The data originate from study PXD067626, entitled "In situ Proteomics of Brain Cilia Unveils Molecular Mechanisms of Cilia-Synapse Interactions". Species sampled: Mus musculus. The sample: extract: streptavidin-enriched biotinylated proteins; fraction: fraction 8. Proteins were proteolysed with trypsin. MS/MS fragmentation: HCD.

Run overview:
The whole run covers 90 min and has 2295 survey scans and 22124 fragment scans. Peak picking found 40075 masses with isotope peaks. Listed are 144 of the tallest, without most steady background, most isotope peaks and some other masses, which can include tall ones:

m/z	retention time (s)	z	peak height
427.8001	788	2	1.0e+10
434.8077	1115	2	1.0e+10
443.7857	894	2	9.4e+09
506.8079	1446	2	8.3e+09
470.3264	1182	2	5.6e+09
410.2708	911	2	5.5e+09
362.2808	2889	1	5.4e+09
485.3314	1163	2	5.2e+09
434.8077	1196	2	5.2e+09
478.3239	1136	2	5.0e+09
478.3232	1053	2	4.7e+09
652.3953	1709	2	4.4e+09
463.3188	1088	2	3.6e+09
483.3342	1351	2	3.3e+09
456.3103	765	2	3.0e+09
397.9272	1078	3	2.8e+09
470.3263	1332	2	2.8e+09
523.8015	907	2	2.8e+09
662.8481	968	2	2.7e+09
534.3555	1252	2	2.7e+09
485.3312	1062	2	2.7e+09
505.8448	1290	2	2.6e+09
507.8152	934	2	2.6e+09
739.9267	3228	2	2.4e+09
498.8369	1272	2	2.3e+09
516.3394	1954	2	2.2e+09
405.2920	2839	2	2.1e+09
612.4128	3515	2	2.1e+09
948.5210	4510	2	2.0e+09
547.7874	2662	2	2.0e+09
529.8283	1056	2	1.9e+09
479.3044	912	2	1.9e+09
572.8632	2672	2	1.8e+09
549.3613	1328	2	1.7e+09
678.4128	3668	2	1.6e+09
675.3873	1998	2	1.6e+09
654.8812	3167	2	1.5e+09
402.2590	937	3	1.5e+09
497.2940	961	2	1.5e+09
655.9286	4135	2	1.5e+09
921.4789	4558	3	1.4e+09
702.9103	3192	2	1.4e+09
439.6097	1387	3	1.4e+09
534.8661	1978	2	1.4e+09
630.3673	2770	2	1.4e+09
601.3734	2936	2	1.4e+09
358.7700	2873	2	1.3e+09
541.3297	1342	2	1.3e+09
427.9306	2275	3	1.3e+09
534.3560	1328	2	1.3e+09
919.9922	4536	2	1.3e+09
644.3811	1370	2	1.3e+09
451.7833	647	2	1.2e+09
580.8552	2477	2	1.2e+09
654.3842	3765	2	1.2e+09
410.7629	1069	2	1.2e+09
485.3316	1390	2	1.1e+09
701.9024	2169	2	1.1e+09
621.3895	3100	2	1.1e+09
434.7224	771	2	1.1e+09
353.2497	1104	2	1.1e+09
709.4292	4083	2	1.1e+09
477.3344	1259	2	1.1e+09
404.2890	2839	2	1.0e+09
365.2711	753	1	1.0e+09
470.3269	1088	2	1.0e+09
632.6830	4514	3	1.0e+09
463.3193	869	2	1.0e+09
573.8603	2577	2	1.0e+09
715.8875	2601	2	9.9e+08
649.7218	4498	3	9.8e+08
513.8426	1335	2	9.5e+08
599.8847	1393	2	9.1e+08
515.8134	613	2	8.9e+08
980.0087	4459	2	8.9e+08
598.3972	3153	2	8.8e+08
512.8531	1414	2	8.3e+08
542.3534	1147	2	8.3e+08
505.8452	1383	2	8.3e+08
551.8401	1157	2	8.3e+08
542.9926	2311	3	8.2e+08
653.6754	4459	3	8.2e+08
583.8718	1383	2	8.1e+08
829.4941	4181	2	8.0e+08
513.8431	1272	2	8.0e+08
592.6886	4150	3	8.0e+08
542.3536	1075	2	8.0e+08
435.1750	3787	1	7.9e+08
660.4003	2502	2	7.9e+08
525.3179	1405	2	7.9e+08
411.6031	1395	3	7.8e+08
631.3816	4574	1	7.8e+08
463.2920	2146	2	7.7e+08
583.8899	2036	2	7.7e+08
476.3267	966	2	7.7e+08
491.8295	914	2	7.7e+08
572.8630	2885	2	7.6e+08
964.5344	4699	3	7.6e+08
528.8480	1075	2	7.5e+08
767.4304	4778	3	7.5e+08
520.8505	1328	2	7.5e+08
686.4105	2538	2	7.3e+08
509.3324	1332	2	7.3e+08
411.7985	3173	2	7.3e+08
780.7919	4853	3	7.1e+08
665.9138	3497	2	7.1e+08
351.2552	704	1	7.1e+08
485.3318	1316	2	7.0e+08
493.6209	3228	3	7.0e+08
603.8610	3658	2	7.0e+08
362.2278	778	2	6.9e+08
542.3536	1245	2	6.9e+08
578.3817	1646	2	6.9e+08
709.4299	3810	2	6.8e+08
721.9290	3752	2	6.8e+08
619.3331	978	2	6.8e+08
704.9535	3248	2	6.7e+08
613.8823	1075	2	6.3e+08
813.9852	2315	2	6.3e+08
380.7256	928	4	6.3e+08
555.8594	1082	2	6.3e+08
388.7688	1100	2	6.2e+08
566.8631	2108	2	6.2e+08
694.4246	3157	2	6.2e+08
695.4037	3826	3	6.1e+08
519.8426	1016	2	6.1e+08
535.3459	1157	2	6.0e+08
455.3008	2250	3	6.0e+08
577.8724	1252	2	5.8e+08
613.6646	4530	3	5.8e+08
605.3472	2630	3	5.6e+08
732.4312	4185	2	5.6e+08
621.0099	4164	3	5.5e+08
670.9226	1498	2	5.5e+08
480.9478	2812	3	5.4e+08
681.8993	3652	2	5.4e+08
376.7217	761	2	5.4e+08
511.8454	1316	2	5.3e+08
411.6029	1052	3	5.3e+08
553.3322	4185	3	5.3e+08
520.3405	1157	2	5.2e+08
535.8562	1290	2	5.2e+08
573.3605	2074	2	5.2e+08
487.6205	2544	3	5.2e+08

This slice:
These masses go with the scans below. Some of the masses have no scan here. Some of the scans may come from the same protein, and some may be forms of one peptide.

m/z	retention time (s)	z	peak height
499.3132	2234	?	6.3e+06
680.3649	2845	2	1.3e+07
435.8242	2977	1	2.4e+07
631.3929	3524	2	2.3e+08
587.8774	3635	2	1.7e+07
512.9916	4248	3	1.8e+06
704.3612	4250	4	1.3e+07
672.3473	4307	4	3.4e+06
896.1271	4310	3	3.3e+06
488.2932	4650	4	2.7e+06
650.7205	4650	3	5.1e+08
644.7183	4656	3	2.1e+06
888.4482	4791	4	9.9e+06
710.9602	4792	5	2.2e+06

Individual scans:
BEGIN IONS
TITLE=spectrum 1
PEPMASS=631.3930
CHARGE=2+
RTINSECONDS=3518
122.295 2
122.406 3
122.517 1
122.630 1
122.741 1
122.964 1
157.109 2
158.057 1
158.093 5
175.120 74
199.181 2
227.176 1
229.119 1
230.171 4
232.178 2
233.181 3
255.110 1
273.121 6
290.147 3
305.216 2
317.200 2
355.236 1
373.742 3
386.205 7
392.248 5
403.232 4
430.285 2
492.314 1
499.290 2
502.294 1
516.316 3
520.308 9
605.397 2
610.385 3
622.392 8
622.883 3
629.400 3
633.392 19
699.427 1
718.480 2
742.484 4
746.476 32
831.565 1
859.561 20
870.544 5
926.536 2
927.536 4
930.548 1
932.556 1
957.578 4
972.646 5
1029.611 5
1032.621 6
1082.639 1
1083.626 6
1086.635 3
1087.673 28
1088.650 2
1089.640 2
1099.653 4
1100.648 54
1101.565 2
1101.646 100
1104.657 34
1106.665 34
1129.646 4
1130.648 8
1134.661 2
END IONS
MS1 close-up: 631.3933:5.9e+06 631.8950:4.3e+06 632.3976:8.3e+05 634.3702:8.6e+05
Fragment assignments: 175.120 (y1), 746.476 (b4), 1087.673 (b7), 859.561 (b5), 633.392 (b3), 520.308 (b2), 622.392 (precursor-H2O++), 386.205 (y3-NH3), 273.121 (y2-NH3), 158.093 (y1-NH3), 392.248 (b1), 972.646 (b6), 870.544 (y7), 742.484 (y6), 403.232 (y3), 516.316 (y4), 629.400 (y5), 290.147 (y2), 622.883 (precursor-NH3++), 305.216 (cleaved tag), 605.397 (a3), 718.480 (a4), 499.290 (y4-NH3), 157.109 (y1-H2O), 199.181 (internal LL-CO), 227.176 (internal LL), 229.119 (internal LD), 355.236 (internal QLL), 831.565 (a5), 502.294 (b2-H2O), 492.314 (a2)
Peptide matches:
* (tmtpro)-SQLLILDR [98%]
Source protein: Syntaxin-binding protein 1 (Stxbp1, O08599) (or a close relative)

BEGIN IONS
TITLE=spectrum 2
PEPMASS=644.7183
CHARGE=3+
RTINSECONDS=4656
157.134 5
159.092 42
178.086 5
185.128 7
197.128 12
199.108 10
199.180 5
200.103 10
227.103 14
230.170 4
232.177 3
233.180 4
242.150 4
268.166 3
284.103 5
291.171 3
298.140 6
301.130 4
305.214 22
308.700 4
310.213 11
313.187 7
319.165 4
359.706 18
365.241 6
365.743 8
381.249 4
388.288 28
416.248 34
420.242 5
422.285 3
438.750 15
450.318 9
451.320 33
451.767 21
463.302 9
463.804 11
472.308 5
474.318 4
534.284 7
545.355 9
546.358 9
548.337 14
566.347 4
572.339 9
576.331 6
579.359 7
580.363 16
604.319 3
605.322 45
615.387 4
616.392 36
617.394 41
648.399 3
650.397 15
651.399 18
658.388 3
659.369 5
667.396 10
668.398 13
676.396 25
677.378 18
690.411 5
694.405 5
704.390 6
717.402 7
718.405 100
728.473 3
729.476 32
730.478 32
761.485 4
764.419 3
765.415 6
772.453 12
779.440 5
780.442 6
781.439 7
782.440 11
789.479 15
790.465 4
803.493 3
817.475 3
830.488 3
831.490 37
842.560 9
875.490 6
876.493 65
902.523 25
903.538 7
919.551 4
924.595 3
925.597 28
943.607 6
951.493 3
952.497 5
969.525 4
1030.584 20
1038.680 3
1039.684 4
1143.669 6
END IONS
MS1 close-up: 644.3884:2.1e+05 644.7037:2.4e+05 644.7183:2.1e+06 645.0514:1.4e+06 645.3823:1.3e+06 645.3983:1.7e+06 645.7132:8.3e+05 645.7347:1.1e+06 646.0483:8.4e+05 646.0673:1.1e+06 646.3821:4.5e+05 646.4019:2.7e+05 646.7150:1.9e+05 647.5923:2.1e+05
Fragment assignments: no assignments
Peptide matches: unknown

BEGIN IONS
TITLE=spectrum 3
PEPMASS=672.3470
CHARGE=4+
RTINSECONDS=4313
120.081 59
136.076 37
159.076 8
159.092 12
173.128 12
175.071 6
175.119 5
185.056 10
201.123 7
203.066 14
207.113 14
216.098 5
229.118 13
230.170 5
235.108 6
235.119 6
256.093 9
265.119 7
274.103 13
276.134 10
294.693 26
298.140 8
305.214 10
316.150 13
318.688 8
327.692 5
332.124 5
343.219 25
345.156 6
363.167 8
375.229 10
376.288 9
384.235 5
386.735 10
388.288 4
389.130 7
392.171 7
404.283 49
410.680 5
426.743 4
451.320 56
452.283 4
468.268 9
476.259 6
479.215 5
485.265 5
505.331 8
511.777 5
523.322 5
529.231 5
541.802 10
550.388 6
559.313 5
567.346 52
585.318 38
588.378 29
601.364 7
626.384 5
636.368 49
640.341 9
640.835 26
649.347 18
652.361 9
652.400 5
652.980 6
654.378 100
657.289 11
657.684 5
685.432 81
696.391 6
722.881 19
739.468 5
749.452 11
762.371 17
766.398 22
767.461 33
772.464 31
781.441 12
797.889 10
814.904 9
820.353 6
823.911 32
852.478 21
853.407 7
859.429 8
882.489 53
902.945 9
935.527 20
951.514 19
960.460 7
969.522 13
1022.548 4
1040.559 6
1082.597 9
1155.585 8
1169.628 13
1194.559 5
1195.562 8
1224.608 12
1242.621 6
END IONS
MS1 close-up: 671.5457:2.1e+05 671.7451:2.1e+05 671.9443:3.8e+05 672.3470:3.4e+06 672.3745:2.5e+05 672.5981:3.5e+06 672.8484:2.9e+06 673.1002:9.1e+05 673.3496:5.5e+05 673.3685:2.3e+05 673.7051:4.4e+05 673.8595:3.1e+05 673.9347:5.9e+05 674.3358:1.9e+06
Fragment assignments: 654.378 (b3), 685.432 (y3), 120.081 (imm. F), 451.320 (y1), 882.489 (b5), 567.346 (b2), 636.368 (b3-H2O), 404.283 (b1), 585.318 (y7++), 136.076 (imm. Y), 767.461 (b4), 823.911 (y11++), 772.464 (y4), 588.378 (y2), 294.693 (y2++), 640.835 (y8-NH3++), 343.219 (y3++), 766.398 (y10++), 935.527 (y5), 951.514 (b6-H2O), 722.881 (y9++), 649.347 (y8++), 207.113 (internal SF-CO), 203.066 (internal DS), 229.118 (internal LD), 274.103 (internal DSA), 316.150 (internal SLD), 969.522 (b6), 1169.628 (y7), 1224.608 (b9-H2O), 173.128 (internal SL-CO), 749.452 (b4-H2O), 386.735 (y4++), 185.056 (internal DS-H2O), 305.214 (cleaved tag), 541.802 (y6++), 276.134 (internal FQ), 640.341 (y8-H2O++), 256.093 (internal DSA-H2O), 376.288 (a1), 814.904 (y11-H2O++), 1082.597 (y6), 468.268 (y5++), 902.945 (y13++), 1155.585 (b8), 859.429 (y12++), 298.140 (internal SLD-H2O), 363.167 (internal SFQ), 159.076 (internal SA), 201.123 (internal SL), 960.460 (y14++), 389.130 (internal DSAD), 235.108 (internal SF), 1242.621 (b9), 345.156 (internal SFQ-H2O), 175.071 (internal DS-CO), 1040.559 (b7), 235.119 (internal PH), 739.468 (a4), 216.098 (internal QS), 479.215 (internal YSLD), 626.384 (a3), 1022.548 (b7-H2O)
Peptide matches:
* (tmtpro)-VYSLDSADSFQSFYSPHK(tmtpro) [99%]
Source protein: Syntaxin-binding protein 1 (Stxbp1, O08599)

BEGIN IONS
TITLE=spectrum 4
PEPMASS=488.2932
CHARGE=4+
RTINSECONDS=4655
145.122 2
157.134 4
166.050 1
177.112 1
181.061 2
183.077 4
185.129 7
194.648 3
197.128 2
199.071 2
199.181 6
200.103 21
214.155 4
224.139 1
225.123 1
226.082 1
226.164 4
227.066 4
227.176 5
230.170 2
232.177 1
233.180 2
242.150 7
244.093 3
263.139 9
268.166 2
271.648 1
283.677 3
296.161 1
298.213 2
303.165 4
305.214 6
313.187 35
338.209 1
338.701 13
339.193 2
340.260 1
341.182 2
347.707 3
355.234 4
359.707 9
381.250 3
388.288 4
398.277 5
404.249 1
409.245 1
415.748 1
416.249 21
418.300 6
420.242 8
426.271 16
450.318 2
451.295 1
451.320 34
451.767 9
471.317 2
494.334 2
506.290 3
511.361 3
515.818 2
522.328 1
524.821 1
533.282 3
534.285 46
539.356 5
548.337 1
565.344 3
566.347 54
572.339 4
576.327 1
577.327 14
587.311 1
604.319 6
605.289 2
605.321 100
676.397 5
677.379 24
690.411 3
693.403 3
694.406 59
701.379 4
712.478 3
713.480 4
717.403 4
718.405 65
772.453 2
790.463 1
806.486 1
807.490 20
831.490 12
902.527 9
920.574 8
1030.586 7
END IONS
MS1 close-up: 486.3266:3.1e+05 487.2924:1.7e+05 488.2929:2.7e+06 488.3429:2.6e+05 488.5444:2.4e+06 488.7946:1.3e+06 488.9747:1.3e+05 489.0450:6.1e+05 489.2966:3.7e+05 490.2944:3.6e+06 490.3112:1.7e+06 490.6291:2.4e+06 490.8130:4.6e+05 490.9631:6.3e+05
Fragment assignments: 605.321 (b3), 718.405 (b4), 694.406 (y3), 566.347 (y2), 534.285 (b2), 313.187 (internal LAQ), 451.320 (y1), 677.379 (y3-NH3), 200.103 (internal AQ), 807.490 (y4), 426.271 (internal LLAQ), 577.327 (a3), 338.701 (y3-H2O++), 831.490 (b5), 902.527 (b6), 420.242 (b1), 920.574 (y5), 1030.586 (b7), 185.129 (internal AL), 242.150 (internal QL), 305.214 (cleaved tag), 199.181 (internal LL-CO), 676.397 (y3-H2O), 227.176 (internal LL), 214.155 (internal QL-CO), 701.379 (b4-NH3), 157.134 (internal AL-CO), 226.164 (y1++), 355.234 (internal QLI), 690.411 (a4), 347.707 (y3++), 283.677 (y2++), 244.093 (internal QD), 506.290 (a2), 515.818 (y6-H2O++), 339.193 (y3-NH3++), 298.213 (internal ALL), 790.463 (y4-NH3), 548.337 (y2-H2O), 524.821 (y6++), 404.249 (y4++), 587.311 (b3-H2O)
Peptide matches:
* (tmtpro)-DNALLAQLIQDK(tmtpro) [99%]
Source protein: Syntaxin-binding protein 1 (Stxbp1, O08599)

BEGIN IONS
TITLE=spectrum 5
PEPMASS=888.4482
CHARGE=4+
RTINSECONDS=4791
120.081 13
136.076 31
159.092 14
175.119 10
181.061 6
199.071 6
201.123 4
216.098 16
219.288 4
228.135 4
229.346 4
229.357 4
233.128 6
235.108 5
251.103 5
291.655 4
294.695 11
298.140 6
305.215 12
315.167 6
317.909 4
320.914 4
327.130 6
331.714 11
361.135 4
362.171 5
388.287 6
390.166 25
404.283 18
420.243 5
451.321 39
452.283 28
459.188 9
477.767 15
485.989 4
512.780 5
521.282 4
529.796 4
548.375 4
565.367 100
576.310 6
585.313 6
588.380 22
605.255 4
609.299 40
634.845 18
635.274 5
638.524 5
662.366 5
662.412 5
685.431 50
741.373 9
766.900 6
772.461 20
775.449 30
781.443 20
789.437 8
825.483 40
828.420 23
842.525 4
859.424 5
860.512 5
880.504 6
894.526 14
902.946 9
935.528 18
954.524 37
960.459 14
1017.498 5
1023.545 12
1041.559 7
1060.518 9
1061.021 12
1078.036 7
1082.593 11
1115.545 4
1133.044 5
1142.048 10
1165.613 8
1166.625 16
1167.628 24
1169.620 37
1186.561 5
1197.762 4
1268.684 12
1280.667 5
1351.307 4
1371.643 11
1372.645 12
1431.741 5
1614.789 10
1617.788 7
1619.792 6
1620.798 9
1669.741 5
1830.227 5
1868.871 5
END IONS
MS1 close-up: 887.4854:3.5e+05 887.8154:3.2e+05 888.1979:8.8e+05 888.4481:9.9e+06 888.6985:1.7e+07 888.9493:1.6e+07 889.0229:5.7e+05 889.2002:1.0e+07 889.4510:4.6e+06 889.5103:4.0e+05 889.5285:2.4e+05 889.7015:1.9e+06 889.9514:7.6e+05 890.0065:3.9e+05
Against scan 3, this peptide measures about 864.40 Da heavier. The peaks in common include scan 3's y3, y4, y5, y6, y7++, y12++, y13++ and y14++. Shifted by that mass: that scan's b1 to 1268.684 (b8 here), b2 to 1431.741 (b9 here).
Fragment assignments: 565.367 (b2), 685.431 (y3), 825.483 (b4), 451.321 (y1), 954.524 (b5), 1169.620 (b7), 136.076 (imm. Y), 452.283 (b1), 390.166 (internal PYE), 588.380 (y2), 772.461 (y4), 935.528 (y5), 216.098 (internal SQ), 960.459 (y14++), 120.081 (imm. F), 1061.021 (y16++ isotope), 1268.684 (b8), 305.215 (cleaved tag), 1023.545 (b6-H2O), 294.695 (y2++), 1082.593 (y6), 1142.048 (y17++), 902.946 (y13++), 1060.518 (y16++), 1041.559 (b6), 576.310 (y7-H2O++), 585.313 (y7++), 315.167 (internal SQV), 251.103 (internal YS), 1133.044 (y17-H2O++), 1280.667 (y8-NH3), 1431.741 (b9), 235.108 (internal SF), 859.424 (y12++), 605.255 (internal PYESQ), 361.135 (internal SADS), 228.135 (internal QV), 201.123 (internal SL)
Peptide matches:
* (tmtpro)-FLPYESQVYSLDSADSFQSFYSPHK(tmtpro) [99%]
Source protein: Syntaxin-binding protein 1 (Stxbp1, O08599)

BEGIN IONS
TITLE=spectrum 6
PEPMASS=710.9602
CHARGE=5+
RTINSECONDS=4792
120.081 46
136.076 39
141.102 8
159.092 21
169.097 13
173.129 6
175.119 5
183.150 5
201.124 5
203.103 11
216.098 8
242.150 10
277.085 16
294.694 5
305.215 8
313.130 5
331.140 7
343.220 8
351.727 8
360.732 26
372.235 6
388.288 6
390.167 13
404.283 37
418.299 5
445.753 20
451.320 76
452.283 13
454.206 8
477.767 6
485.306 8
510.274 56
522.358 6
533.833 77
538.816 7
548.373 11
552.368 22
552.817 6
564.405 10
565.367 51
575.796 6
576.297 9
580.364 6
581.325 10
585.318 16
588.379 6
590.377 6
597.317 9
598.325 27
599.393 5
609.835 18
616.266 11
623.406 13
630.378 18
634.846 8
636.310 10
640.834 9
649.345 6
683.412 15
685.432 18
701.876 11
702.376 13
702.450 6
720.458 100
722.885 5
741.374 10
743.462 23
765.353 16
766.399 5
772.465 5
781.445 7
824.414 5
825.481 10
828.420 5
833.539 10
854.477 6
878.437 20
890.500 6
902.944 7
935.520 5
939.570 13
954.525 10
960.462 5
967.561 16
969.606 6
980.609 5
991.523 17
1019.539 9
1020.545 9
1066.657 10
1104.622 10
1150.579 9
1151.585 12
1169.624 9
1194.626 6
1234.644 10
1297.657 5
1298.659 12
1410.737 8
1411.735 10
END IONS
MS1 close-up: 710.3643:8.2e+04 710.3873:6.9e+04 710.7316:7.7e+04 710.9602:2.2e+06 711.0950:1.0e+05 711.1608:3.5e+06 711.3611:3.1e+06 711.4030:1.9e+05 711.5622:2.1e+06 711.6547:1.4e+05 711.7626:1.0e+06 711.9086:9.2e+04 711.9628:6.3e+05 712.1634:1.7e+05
The same neutral mass as scan 5, at another charge and at about the same time. Recurring here: scan 5's y2, y2++, y3, y4, y5, y7++, y13++ and y14++.
Fragment assignments: 451.320 (y1), 565.367 (b2), 120.081 (imm. F), 136.076 (imm. Y), 685.432 (y3), 585.318 (y7++), 452.283 (b1), 390.167 (internal PYE), 825.481 (b4), 954.525 (b5), 1169.624 (b7), 640.834 (y8-NH3++), 343.220 (y3++), 305.215 (cleaved tag), 902.944 (y13++), 588.379 (y2), 649.345 (y8++), 960.462 (y14++), 766.399 (y10++), 772.465 (y4), 722.885 (y9++), 294.694 (y2++), 935.520 (y5)
Peptide matches:
* (tmtpro)-FLPYESQVYSLDSADSFQSFYSPHK(tmtpro) [99%]
Source protein: Syntaxin-binding protein 1 (Stxbp1, O08599)

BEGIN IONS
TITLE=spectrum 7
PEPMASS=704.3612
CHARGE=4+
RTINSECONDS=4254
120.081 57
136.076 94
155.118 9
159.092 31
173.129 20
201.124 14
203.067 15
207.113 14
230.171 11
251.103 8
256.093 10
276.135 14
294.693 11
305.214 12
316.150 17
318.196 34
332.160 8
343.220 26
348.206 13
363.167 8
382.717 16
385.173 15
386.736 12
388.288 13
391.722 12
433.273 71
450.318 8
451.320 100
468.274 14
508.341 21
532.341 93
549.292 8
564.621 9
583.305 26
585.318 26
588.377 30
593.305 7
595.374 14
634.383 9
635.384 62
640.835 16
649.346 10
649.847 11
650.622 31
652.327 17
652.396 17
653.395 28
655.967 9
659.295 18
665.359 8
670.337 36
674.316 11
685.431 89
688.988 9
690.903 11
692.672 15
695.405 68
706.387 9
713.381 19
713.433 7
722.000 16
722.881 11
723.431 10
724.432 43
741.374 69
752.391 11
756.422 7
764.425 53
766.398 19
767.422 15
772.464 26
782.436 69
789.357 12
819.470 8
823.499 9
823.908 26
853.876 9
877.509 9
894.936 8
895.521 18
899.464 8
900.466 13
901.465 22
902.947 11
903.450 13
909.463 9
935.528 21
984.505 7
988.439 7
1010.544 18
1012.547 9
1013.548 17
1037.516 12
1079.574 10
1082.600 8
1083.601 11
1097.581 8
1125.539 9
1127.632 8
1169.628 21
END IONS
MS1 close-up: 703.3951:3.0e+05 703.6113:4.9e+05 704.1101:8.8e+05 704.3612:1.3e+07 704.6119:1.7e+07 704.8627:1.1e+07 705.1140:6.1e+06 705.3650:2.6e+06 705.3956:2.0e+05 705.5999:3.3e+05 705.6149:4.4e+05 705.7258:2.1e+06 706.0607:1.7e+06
Relative to scan 3, this peptide measures about 128.06 Da heavier. The peaks in common include scan 3's y6, y7, y7++, y8++, y9++, y10++, y11++ and y13++. Shifted by that mass: that scan's b1 to 532.341 (b2 here), b2 to 695.405 (b3 here), b3 to 782.436 (b4 here), b4 to 895.521 (b5 here), b5 to 1010.544 (b6 here).
Fragment assignments: 451.320 (y1), 136.076 (imm. Y), 532.341 (b2), 685.431 (y3), 433.273 (b1), 782.436 (b4), 695.405 (b3), 120.081 (imm. F), 764.425 (b4-H2O), 588.377 (y2), 343.220 (y3++), 585.318 (y7++), 772.464 (y4), 823.908 (y11++), 935.528 (y5), 1169.628 (y7), 173.129 (internal SL-CO), 766.398 (y10++), 895.521 (b5), 1010.544 (b6), 316.150 (internal SLD), 640.835 (y8-NH3++), 203.067 (internal DS), 276.135 (internal FQ), 201.124 (internal SL), 903.450 (y13++ isotope), 386.736 (y4++), 305.214 (cleaved tag), 722.881 (y9++), 294.693 (y2++), 649.847 (y8++ isotope), 1083.601 (y6 isotope), 902.947 (y13++), 1079.574 (b7-H2O), 649.346 (y8++), 877.509 (b5-H2O), 1097.581 (b7), 1082.600 (y6), 363.167 (internal SFQ), 251.103 (internal YS)
Peptide matches:
* (tmtpro)-QVYSLDSADSFQSFYSPHK(tmtpro) [99%]
Source protein: Syntaxin-binding protein 1 (Stxbp1, O08599)

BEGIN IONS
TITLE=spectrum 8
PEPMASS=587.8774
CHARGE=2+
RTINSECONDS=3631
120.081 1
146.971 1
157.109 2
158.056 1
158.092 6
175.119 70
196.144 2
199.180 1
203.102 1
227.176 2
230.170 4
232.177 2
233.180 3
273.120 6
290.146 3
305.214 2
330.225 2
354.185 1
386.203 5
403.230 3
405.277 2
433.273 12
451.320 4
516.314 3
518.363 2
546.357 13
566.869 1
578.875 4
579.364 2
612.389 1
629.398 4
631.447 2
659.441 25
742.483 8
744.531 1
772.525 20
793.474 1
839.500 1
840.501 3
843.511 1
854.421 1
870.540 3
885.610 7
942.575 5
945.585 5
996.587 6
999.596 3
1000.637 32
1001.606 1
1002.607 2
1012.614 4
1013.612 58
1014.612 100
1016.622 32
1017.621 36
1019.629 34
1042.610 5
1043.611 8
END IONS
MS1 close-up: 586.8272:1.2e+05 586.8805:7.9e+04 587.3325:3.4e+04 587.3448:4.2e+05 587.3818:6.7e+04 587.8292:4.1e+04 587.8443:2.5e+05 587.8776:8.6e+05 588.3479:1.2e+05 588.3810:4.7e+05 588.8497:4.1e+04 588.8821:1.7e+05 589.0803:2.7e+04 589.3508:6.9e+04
Compared with scan 1, this peptide measures about 87.03 Da lighter. Shared peaks include that scan's y1, y2, y3, y4, y5 and y6. Shifted by that mass: that scan's b2 to 433.273 (b1 here), b3 to 546.357 (b2 here), b4 to 659.441 (b3 here), b5 to 772.525 (b4 here), b6 to 885.610 (b5 here).
Fragment assignments: 175.119 (y1), 1000.637 (b6), 659.441 (b3), 772.525 (b4), 546.357 (b2), 433.273 (b1), 742.483 (y6), 885.610 (b5), 273.120 (y2-NH3), 158.092 (y1-NH3), 386.203 (y3-NH3), 629.398 (y5), 578.875 (precursor-H2O++), 516.314 (y4), 403.230 (y3), 290.146 (y2), 579.364 (precursor-NH3++), 305.214 (cleaved tag), 157.109 (y1-H2O), 405.277 (a1), 518.363 (a2), 631.447 (a3), 744.531 (a4)
Peptide matches:
* (tmtpro)-QLLILDR [95%]
* (tmtpro)-QLLIIDR [5%]
Mass alone cannot separate the I and L versions.
Source protein: Syntaxin-binding protein 1 (Stxbp1, O08599) (or a close relative)

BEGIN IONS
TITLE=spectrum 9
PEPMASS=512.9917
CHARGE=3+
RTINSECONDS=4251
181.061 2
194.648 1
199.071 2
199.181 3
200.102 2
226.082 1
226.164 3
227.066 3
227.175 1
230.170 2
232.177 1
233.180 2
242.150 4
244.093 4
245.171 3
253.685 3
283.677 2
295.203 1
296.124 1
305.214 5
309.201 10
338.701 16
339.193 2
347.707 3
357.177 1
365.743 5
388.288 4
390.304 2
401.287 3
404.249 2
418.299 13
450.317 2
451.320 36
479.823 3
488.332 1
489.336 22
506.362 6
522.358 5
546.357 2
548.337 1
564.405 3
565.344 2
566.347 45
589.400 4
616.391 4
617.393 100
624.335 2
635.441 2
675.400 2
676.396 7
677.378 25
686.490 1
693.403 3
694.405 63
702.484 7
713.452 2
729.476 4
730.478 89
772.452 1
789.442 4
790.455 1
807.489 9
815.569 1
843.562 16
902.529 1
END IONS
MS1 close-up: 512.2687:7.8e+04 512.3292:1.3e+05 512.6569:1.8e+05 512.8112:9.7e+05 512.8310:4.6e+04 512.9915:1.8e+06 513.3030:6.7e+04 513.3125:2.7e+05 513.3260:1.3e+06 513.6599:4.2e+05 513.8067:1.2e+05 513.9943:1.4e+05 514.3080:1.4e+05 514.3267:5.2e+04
Compared with scan 4, the neutral mass is about 413.19 Da lighter. The peaks in common include scan 4's y1, y1++, y2, y2++, y3, y3++, y4 and y4++. Shifted by that mass: that scan's b5 to 418.299 (b1 here), b6 to 489.336 (b2 here), b7 to 617.393 (b3 here).
Fragment assignments: 617.393 (b3), 730.478 (b4), 694.405 (y3), 566.347 (y2), 451.320 (y1), 677.378 (y3-NH3), 489.336 (b2), 843.562 (b5), 338.701 (y3-H2O++), 418.299 (b1), 807.489 (y4), 702.484 (a4), 676.396 (y3-H2O), 305.214 (cleaved tag), 589.400 (a3), 242.150 (internal QL), 244.093 (internal QD), 226.164 (y1++), 199.181 (internal LI-CO), 347.707 (y3++), 713.452 (b4-NH3), 283.677 (y2++), 390.304 (a1), 200.102 (internal AQ), 339.193 (y3-NH3++), 404.249 (y4++), 815.569 (a5), 357.177 (internal IQD), 790.455 (y4-NH3), 548.337 (y2-H2O), 227.175 (internal LI)
Peptide matches:
* (tmtpro)-LAQLIQDK(tmtpro) [99%]
Source protein: Syntaxin-binding protein 1 (Stxbp1, O08599)

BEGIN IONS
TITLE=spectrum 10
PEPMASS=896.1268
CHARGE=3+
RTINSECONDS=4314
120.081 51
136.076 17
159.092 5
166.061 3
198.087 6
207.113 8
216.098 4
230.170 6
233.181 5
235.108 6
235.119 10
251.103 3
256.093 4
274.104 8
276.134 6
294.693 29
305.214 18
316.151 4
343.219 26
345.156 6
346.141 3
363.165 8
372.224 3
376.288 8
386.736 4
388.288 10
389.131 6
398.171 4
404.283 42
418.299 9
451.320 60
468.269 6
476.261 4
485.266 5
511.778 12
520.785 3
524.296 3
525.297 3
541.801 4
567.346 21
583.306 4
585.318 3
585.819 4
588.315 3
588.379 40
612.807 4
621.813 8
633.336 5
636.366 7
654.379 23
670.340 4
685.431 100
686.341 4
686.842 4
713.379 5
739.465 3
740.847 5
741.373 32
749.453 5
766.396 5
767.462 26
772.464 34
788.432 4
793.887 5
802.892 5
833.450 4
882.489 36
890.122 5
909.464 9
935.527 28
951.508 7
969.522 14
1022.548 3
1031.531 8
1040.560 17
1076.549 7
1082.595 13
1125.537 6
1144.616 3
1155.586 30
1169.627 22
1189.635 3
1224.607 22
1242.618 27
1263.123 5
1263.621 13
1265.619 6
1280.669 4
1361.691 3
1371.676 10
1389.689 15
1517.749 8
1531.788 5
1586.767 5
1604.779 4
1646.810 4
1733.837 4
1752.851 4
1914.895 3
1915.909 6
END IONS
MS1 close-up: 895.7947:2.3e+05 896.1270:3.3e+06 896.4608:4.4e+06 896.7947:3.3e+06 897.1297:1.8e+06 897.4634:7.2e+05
Same neutral mass as scan 3, at another charge and at about the same time. The peaks in common include that scan's y4++, y5, y5++, y6, y6++, y7, y7++ and y10++.
Fragment assignments: 685.431 (y3), 451.320 (y1), 120.081 (imm. F), 404.283 (b1), 588.379 (y2), 882.489 (b5), 772.464 (y4), 1155.586 (b8), 294.693 (y2++), 935.527 (y5), 1242.618 (b9), 767.462 (b4), 343.219 (y3++), 654.379 (b3), 1224.607 (b9-H2O), 1169.627 (y7), 567.346 (b2), 305.214 (cleaved tag), 1040.560 (b7), 136.076 (imm. Y), 1389.689 (b10), 969.522 (b6), 1082.595 (y6), 1371.676 (b10-H2O), 235.119 (internal PH), 1517.749 (b11), 274.104 (internal DSA), 207.113 (internal SF-CO), 376.288 (a1), 363.165 (internal SFQ), 951.508 (b6-H2O), 636.366 (b3-H2O), 468.269 (y5++), 276.134 (internal FQ), 345.156 (internal SFQ-H2O), 1915.909 (b14 isotope), 389.131 (internal DSAD), 235.108 (internal SF), 198.087 (internal QS-H2O), 1531.788 (y10), 890.122 (precursor-H2O+++), 1586.767 (b12-H2O), 766.396 (y10++), 749.453 (b4-H2O), 1280.669 (y8-NH3), 1604.779 (b12), 585.819 (y7++ isotope), 216.098 (internal QS), 398.171 (internal SFY), 541.801 (y6++), 256.093 (internal DSA-H2O), 1646.810 (y11), 386.736 (y4++), 316.151 (internal SLD), 1733.837 (b13-H2O), 585.318 (y7++), 739.465 (a4), 1022.548 (b7-H2O), 251.103 (internal YS), 1914.895 (b14), 1361.691 (a10)
Peptide matches:
* (tmtpro)-VYSLDSADSFQSFYSPHK(tmtpro) [99%]
Source protein: Syntaxin-binding protein 1 (Stxbp1, O08599)

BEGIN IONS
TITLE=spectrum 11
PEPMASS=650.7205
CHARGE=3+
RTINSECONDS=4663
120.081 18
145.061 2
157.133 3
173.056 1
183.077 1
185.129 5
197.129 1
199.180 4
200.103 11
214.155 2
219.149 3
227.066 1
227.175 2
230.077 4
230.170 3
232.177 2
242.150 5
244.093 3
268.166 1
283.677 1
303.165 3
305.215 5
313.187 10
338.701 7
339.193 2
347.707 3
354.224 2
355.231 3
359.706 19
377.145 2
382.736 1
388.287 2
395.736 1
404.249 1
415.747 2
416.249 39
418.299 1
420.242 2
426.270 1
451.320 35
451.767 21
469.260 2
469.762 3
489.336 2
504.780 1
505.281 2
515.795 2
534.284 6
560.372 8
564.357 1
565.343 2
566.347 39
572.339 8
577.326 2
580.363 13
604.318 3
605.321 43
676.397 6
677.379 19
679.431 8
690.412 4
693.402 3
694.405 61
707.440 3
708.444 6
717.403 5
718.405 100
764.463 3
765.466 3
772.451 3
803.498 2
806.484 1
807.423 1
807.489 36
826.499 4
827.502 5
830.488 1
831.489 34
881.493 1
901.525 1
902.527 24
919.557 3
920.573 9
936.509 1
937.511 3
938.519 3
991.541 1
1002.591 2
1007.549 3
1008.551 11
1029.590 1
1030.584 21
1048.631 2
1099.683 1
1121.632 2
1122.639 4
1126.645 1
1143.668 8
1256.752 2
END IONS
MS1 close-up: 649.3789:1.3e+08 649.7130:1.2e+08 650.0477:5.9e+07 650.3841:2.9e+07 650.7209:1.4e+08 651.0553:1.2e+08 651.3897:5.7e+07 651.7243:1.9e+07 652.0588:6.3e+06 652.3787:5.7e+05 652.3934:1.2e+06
The same neutral mass as scan 4, at another charge and at about the same time. Shared peaks include scan 4's y1, y2, y2++, y3, y3++, y4, y4++ and y5.
Fragment assignments: 718.405 (b4), 694.405 (y3), 605.321 (b3), 566.347 (y2), 807.489 (y4), 451.320 (y1), 831.489 (b5), 902.527 (b6), 1030.584 (b7), 677.379 (y3-NH3), 200.103 (internal AQ), 313.187 (internal LAQ), 920.573 (y5), 1143.668 (b8), 338.701 (y3-H2O++), 676.397 (y3-H2O), 534.284 (b2), 185.129 (internal AL), 242.150 (internal QL), 305.215 (cleaved tag), 199.180 (internal LL-CO), 690.412 (a4), 347.707 (y3++), 157.133 (internal AL-CO), 355.231 (internal QLI), 244.093 (internal QD), 1256.752 (b9), 1048.631 (y6), 339.193 (y3-NH3++), 1002.591 (a7), 420.242 (b1), 214.155 (internal QL-CO), 577.326 (a3), 227.175 (internal LL), 803.498 (a5), 404.249 (y4++), 426.270 (internal LLAQ), 283.677 (y2++), 1126.645 (b8-NH3), 395.736 (y4-NH3++)
Peptide matches:
* (tmtpro)-DNALLAQLIQDK(tmtpro) [99%]
Source protein: Syntaxin-binding protein 1 (Stxbp1, O08599)

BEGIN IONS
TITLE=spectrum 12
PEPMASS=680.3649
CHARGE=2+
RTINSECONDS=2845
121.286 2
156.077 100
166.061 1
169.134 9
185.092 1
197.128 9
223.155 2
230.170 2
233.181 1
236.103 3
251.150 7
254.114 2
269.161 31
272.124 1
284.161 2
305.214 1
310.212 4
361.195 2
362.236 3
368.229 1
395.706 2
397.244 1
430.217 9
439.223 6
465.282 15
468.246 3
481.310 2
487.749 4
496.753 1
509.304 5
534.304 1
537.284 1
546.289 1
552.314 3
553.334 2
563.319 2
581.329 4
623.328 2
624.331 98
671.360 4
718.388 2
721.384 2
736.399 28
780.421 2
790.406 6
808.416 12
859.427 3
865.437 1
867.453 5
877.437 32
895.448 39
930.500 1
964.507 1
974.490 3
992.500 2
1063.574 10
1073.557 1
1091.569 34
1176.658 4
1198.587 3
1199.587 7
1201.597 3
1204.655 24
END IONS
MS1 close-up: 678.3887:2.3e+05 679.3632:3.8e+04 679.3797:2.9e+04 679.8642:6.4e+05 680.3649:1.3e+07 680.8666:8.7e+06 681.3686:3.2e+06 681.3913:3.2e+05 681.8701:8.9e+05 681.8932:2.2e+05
Fragment assignments: 156.077 (y1), 624.331 (b3), 895.448 (b6), 1091.569 (b8), 877.437 (b6-H2O), 269.161 (y2), 736.399 (y7), 1204.655 (b9), 465.282 (y4), 808.416 (b5), 1063.574 (a8), 169.134 (internal PV-CO), 197.128 (internal PV), 251.150 (y2-H2O), 790.406 (b5-H2O), 509.304 (b2), 867.453 (a6), 581.329 (internal PSSPVL), 671.360 (precursor-H2O++), 1176.658 (a9), 310.212 (internal PVL), 362.236 (b1), 468.246 (internal PSSPV), 552.314 (y5), 974.490 (b7-H2O), 718.388 (y7-H2O), 284.161 (internal SPV), 254.114 (internal PSS-H2O), 992.500 (b7), 780.421 (a5), 721.384 (b4), 481.310 (a2), 272.124 (internal PSS), 185.092 (internal PS), 368.229 (y3), 1073.557 (b8-H2O), 305.214 (cleaved tag), 397.244 (internal SPVL), 964.507 (a7), 534.304 (y5-H2O)
Peptide matches:
* (tmtpro)-GFDPSSPVLH [99%]
Source protein: Syntaxin-binding protein 1 (Stxbp1, O08599)

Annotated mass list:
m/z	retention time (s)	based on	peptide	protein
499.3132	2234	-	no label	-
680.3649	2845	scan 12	(tmtpro)-GFDPSSPVLH	Stxbp1
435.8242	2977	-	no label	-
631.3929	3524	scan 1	(tmtpro)-SQLLILDR	Stxbp1 (or a close relative)
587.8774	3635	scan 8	(tmtpro)-QLLILDR	Stxbp1 (or a close relative)
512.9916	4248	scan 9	(tmtpro)-LAQLIQDK(tmtpro)	Stxbp1
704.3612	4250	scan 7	(tmtpro)-QVYSLDSADSFQSFYSPHK(tmtpro)	Stxbp1
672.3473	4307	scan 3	(tmtpro)-VYSLDSADSFQSFYSPHK(tmtpro)	Stxbp1
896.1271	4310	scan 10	(tmtpro)-VYSLDSADSFQSFYSPHK(tmtpro)	Stxbp1
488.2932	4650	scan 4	(tmtpro)-DNALLAQLIQDK(tmtpro)	Stxbp1
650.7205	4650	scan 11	(tmtpro)-DNALLAQLIQDK(tmtpro)	Stxbp1
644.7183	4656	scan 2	no label	-
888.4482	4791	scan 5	(tmtpro)-FLPYESQVYSLDSADSFQSFYSPHK(tmtpro)	Stxbp1
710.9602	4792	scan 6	(tmtpro)-FLPYESQVYSLDSADSFQSFYSPHK(tmtpro)	Stxbp1

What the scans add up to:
- Scans 1, 3, 4, 5, 6, 7, 8, 9, 10, 11 and 12: 8 peptides of Syntaxin-binding protein 1 (Stxbp1, O08599). These scans cover residues 137-161, 197-208 and 228-245 of its 594 residues. 2 of the peptides could also come from a close relative.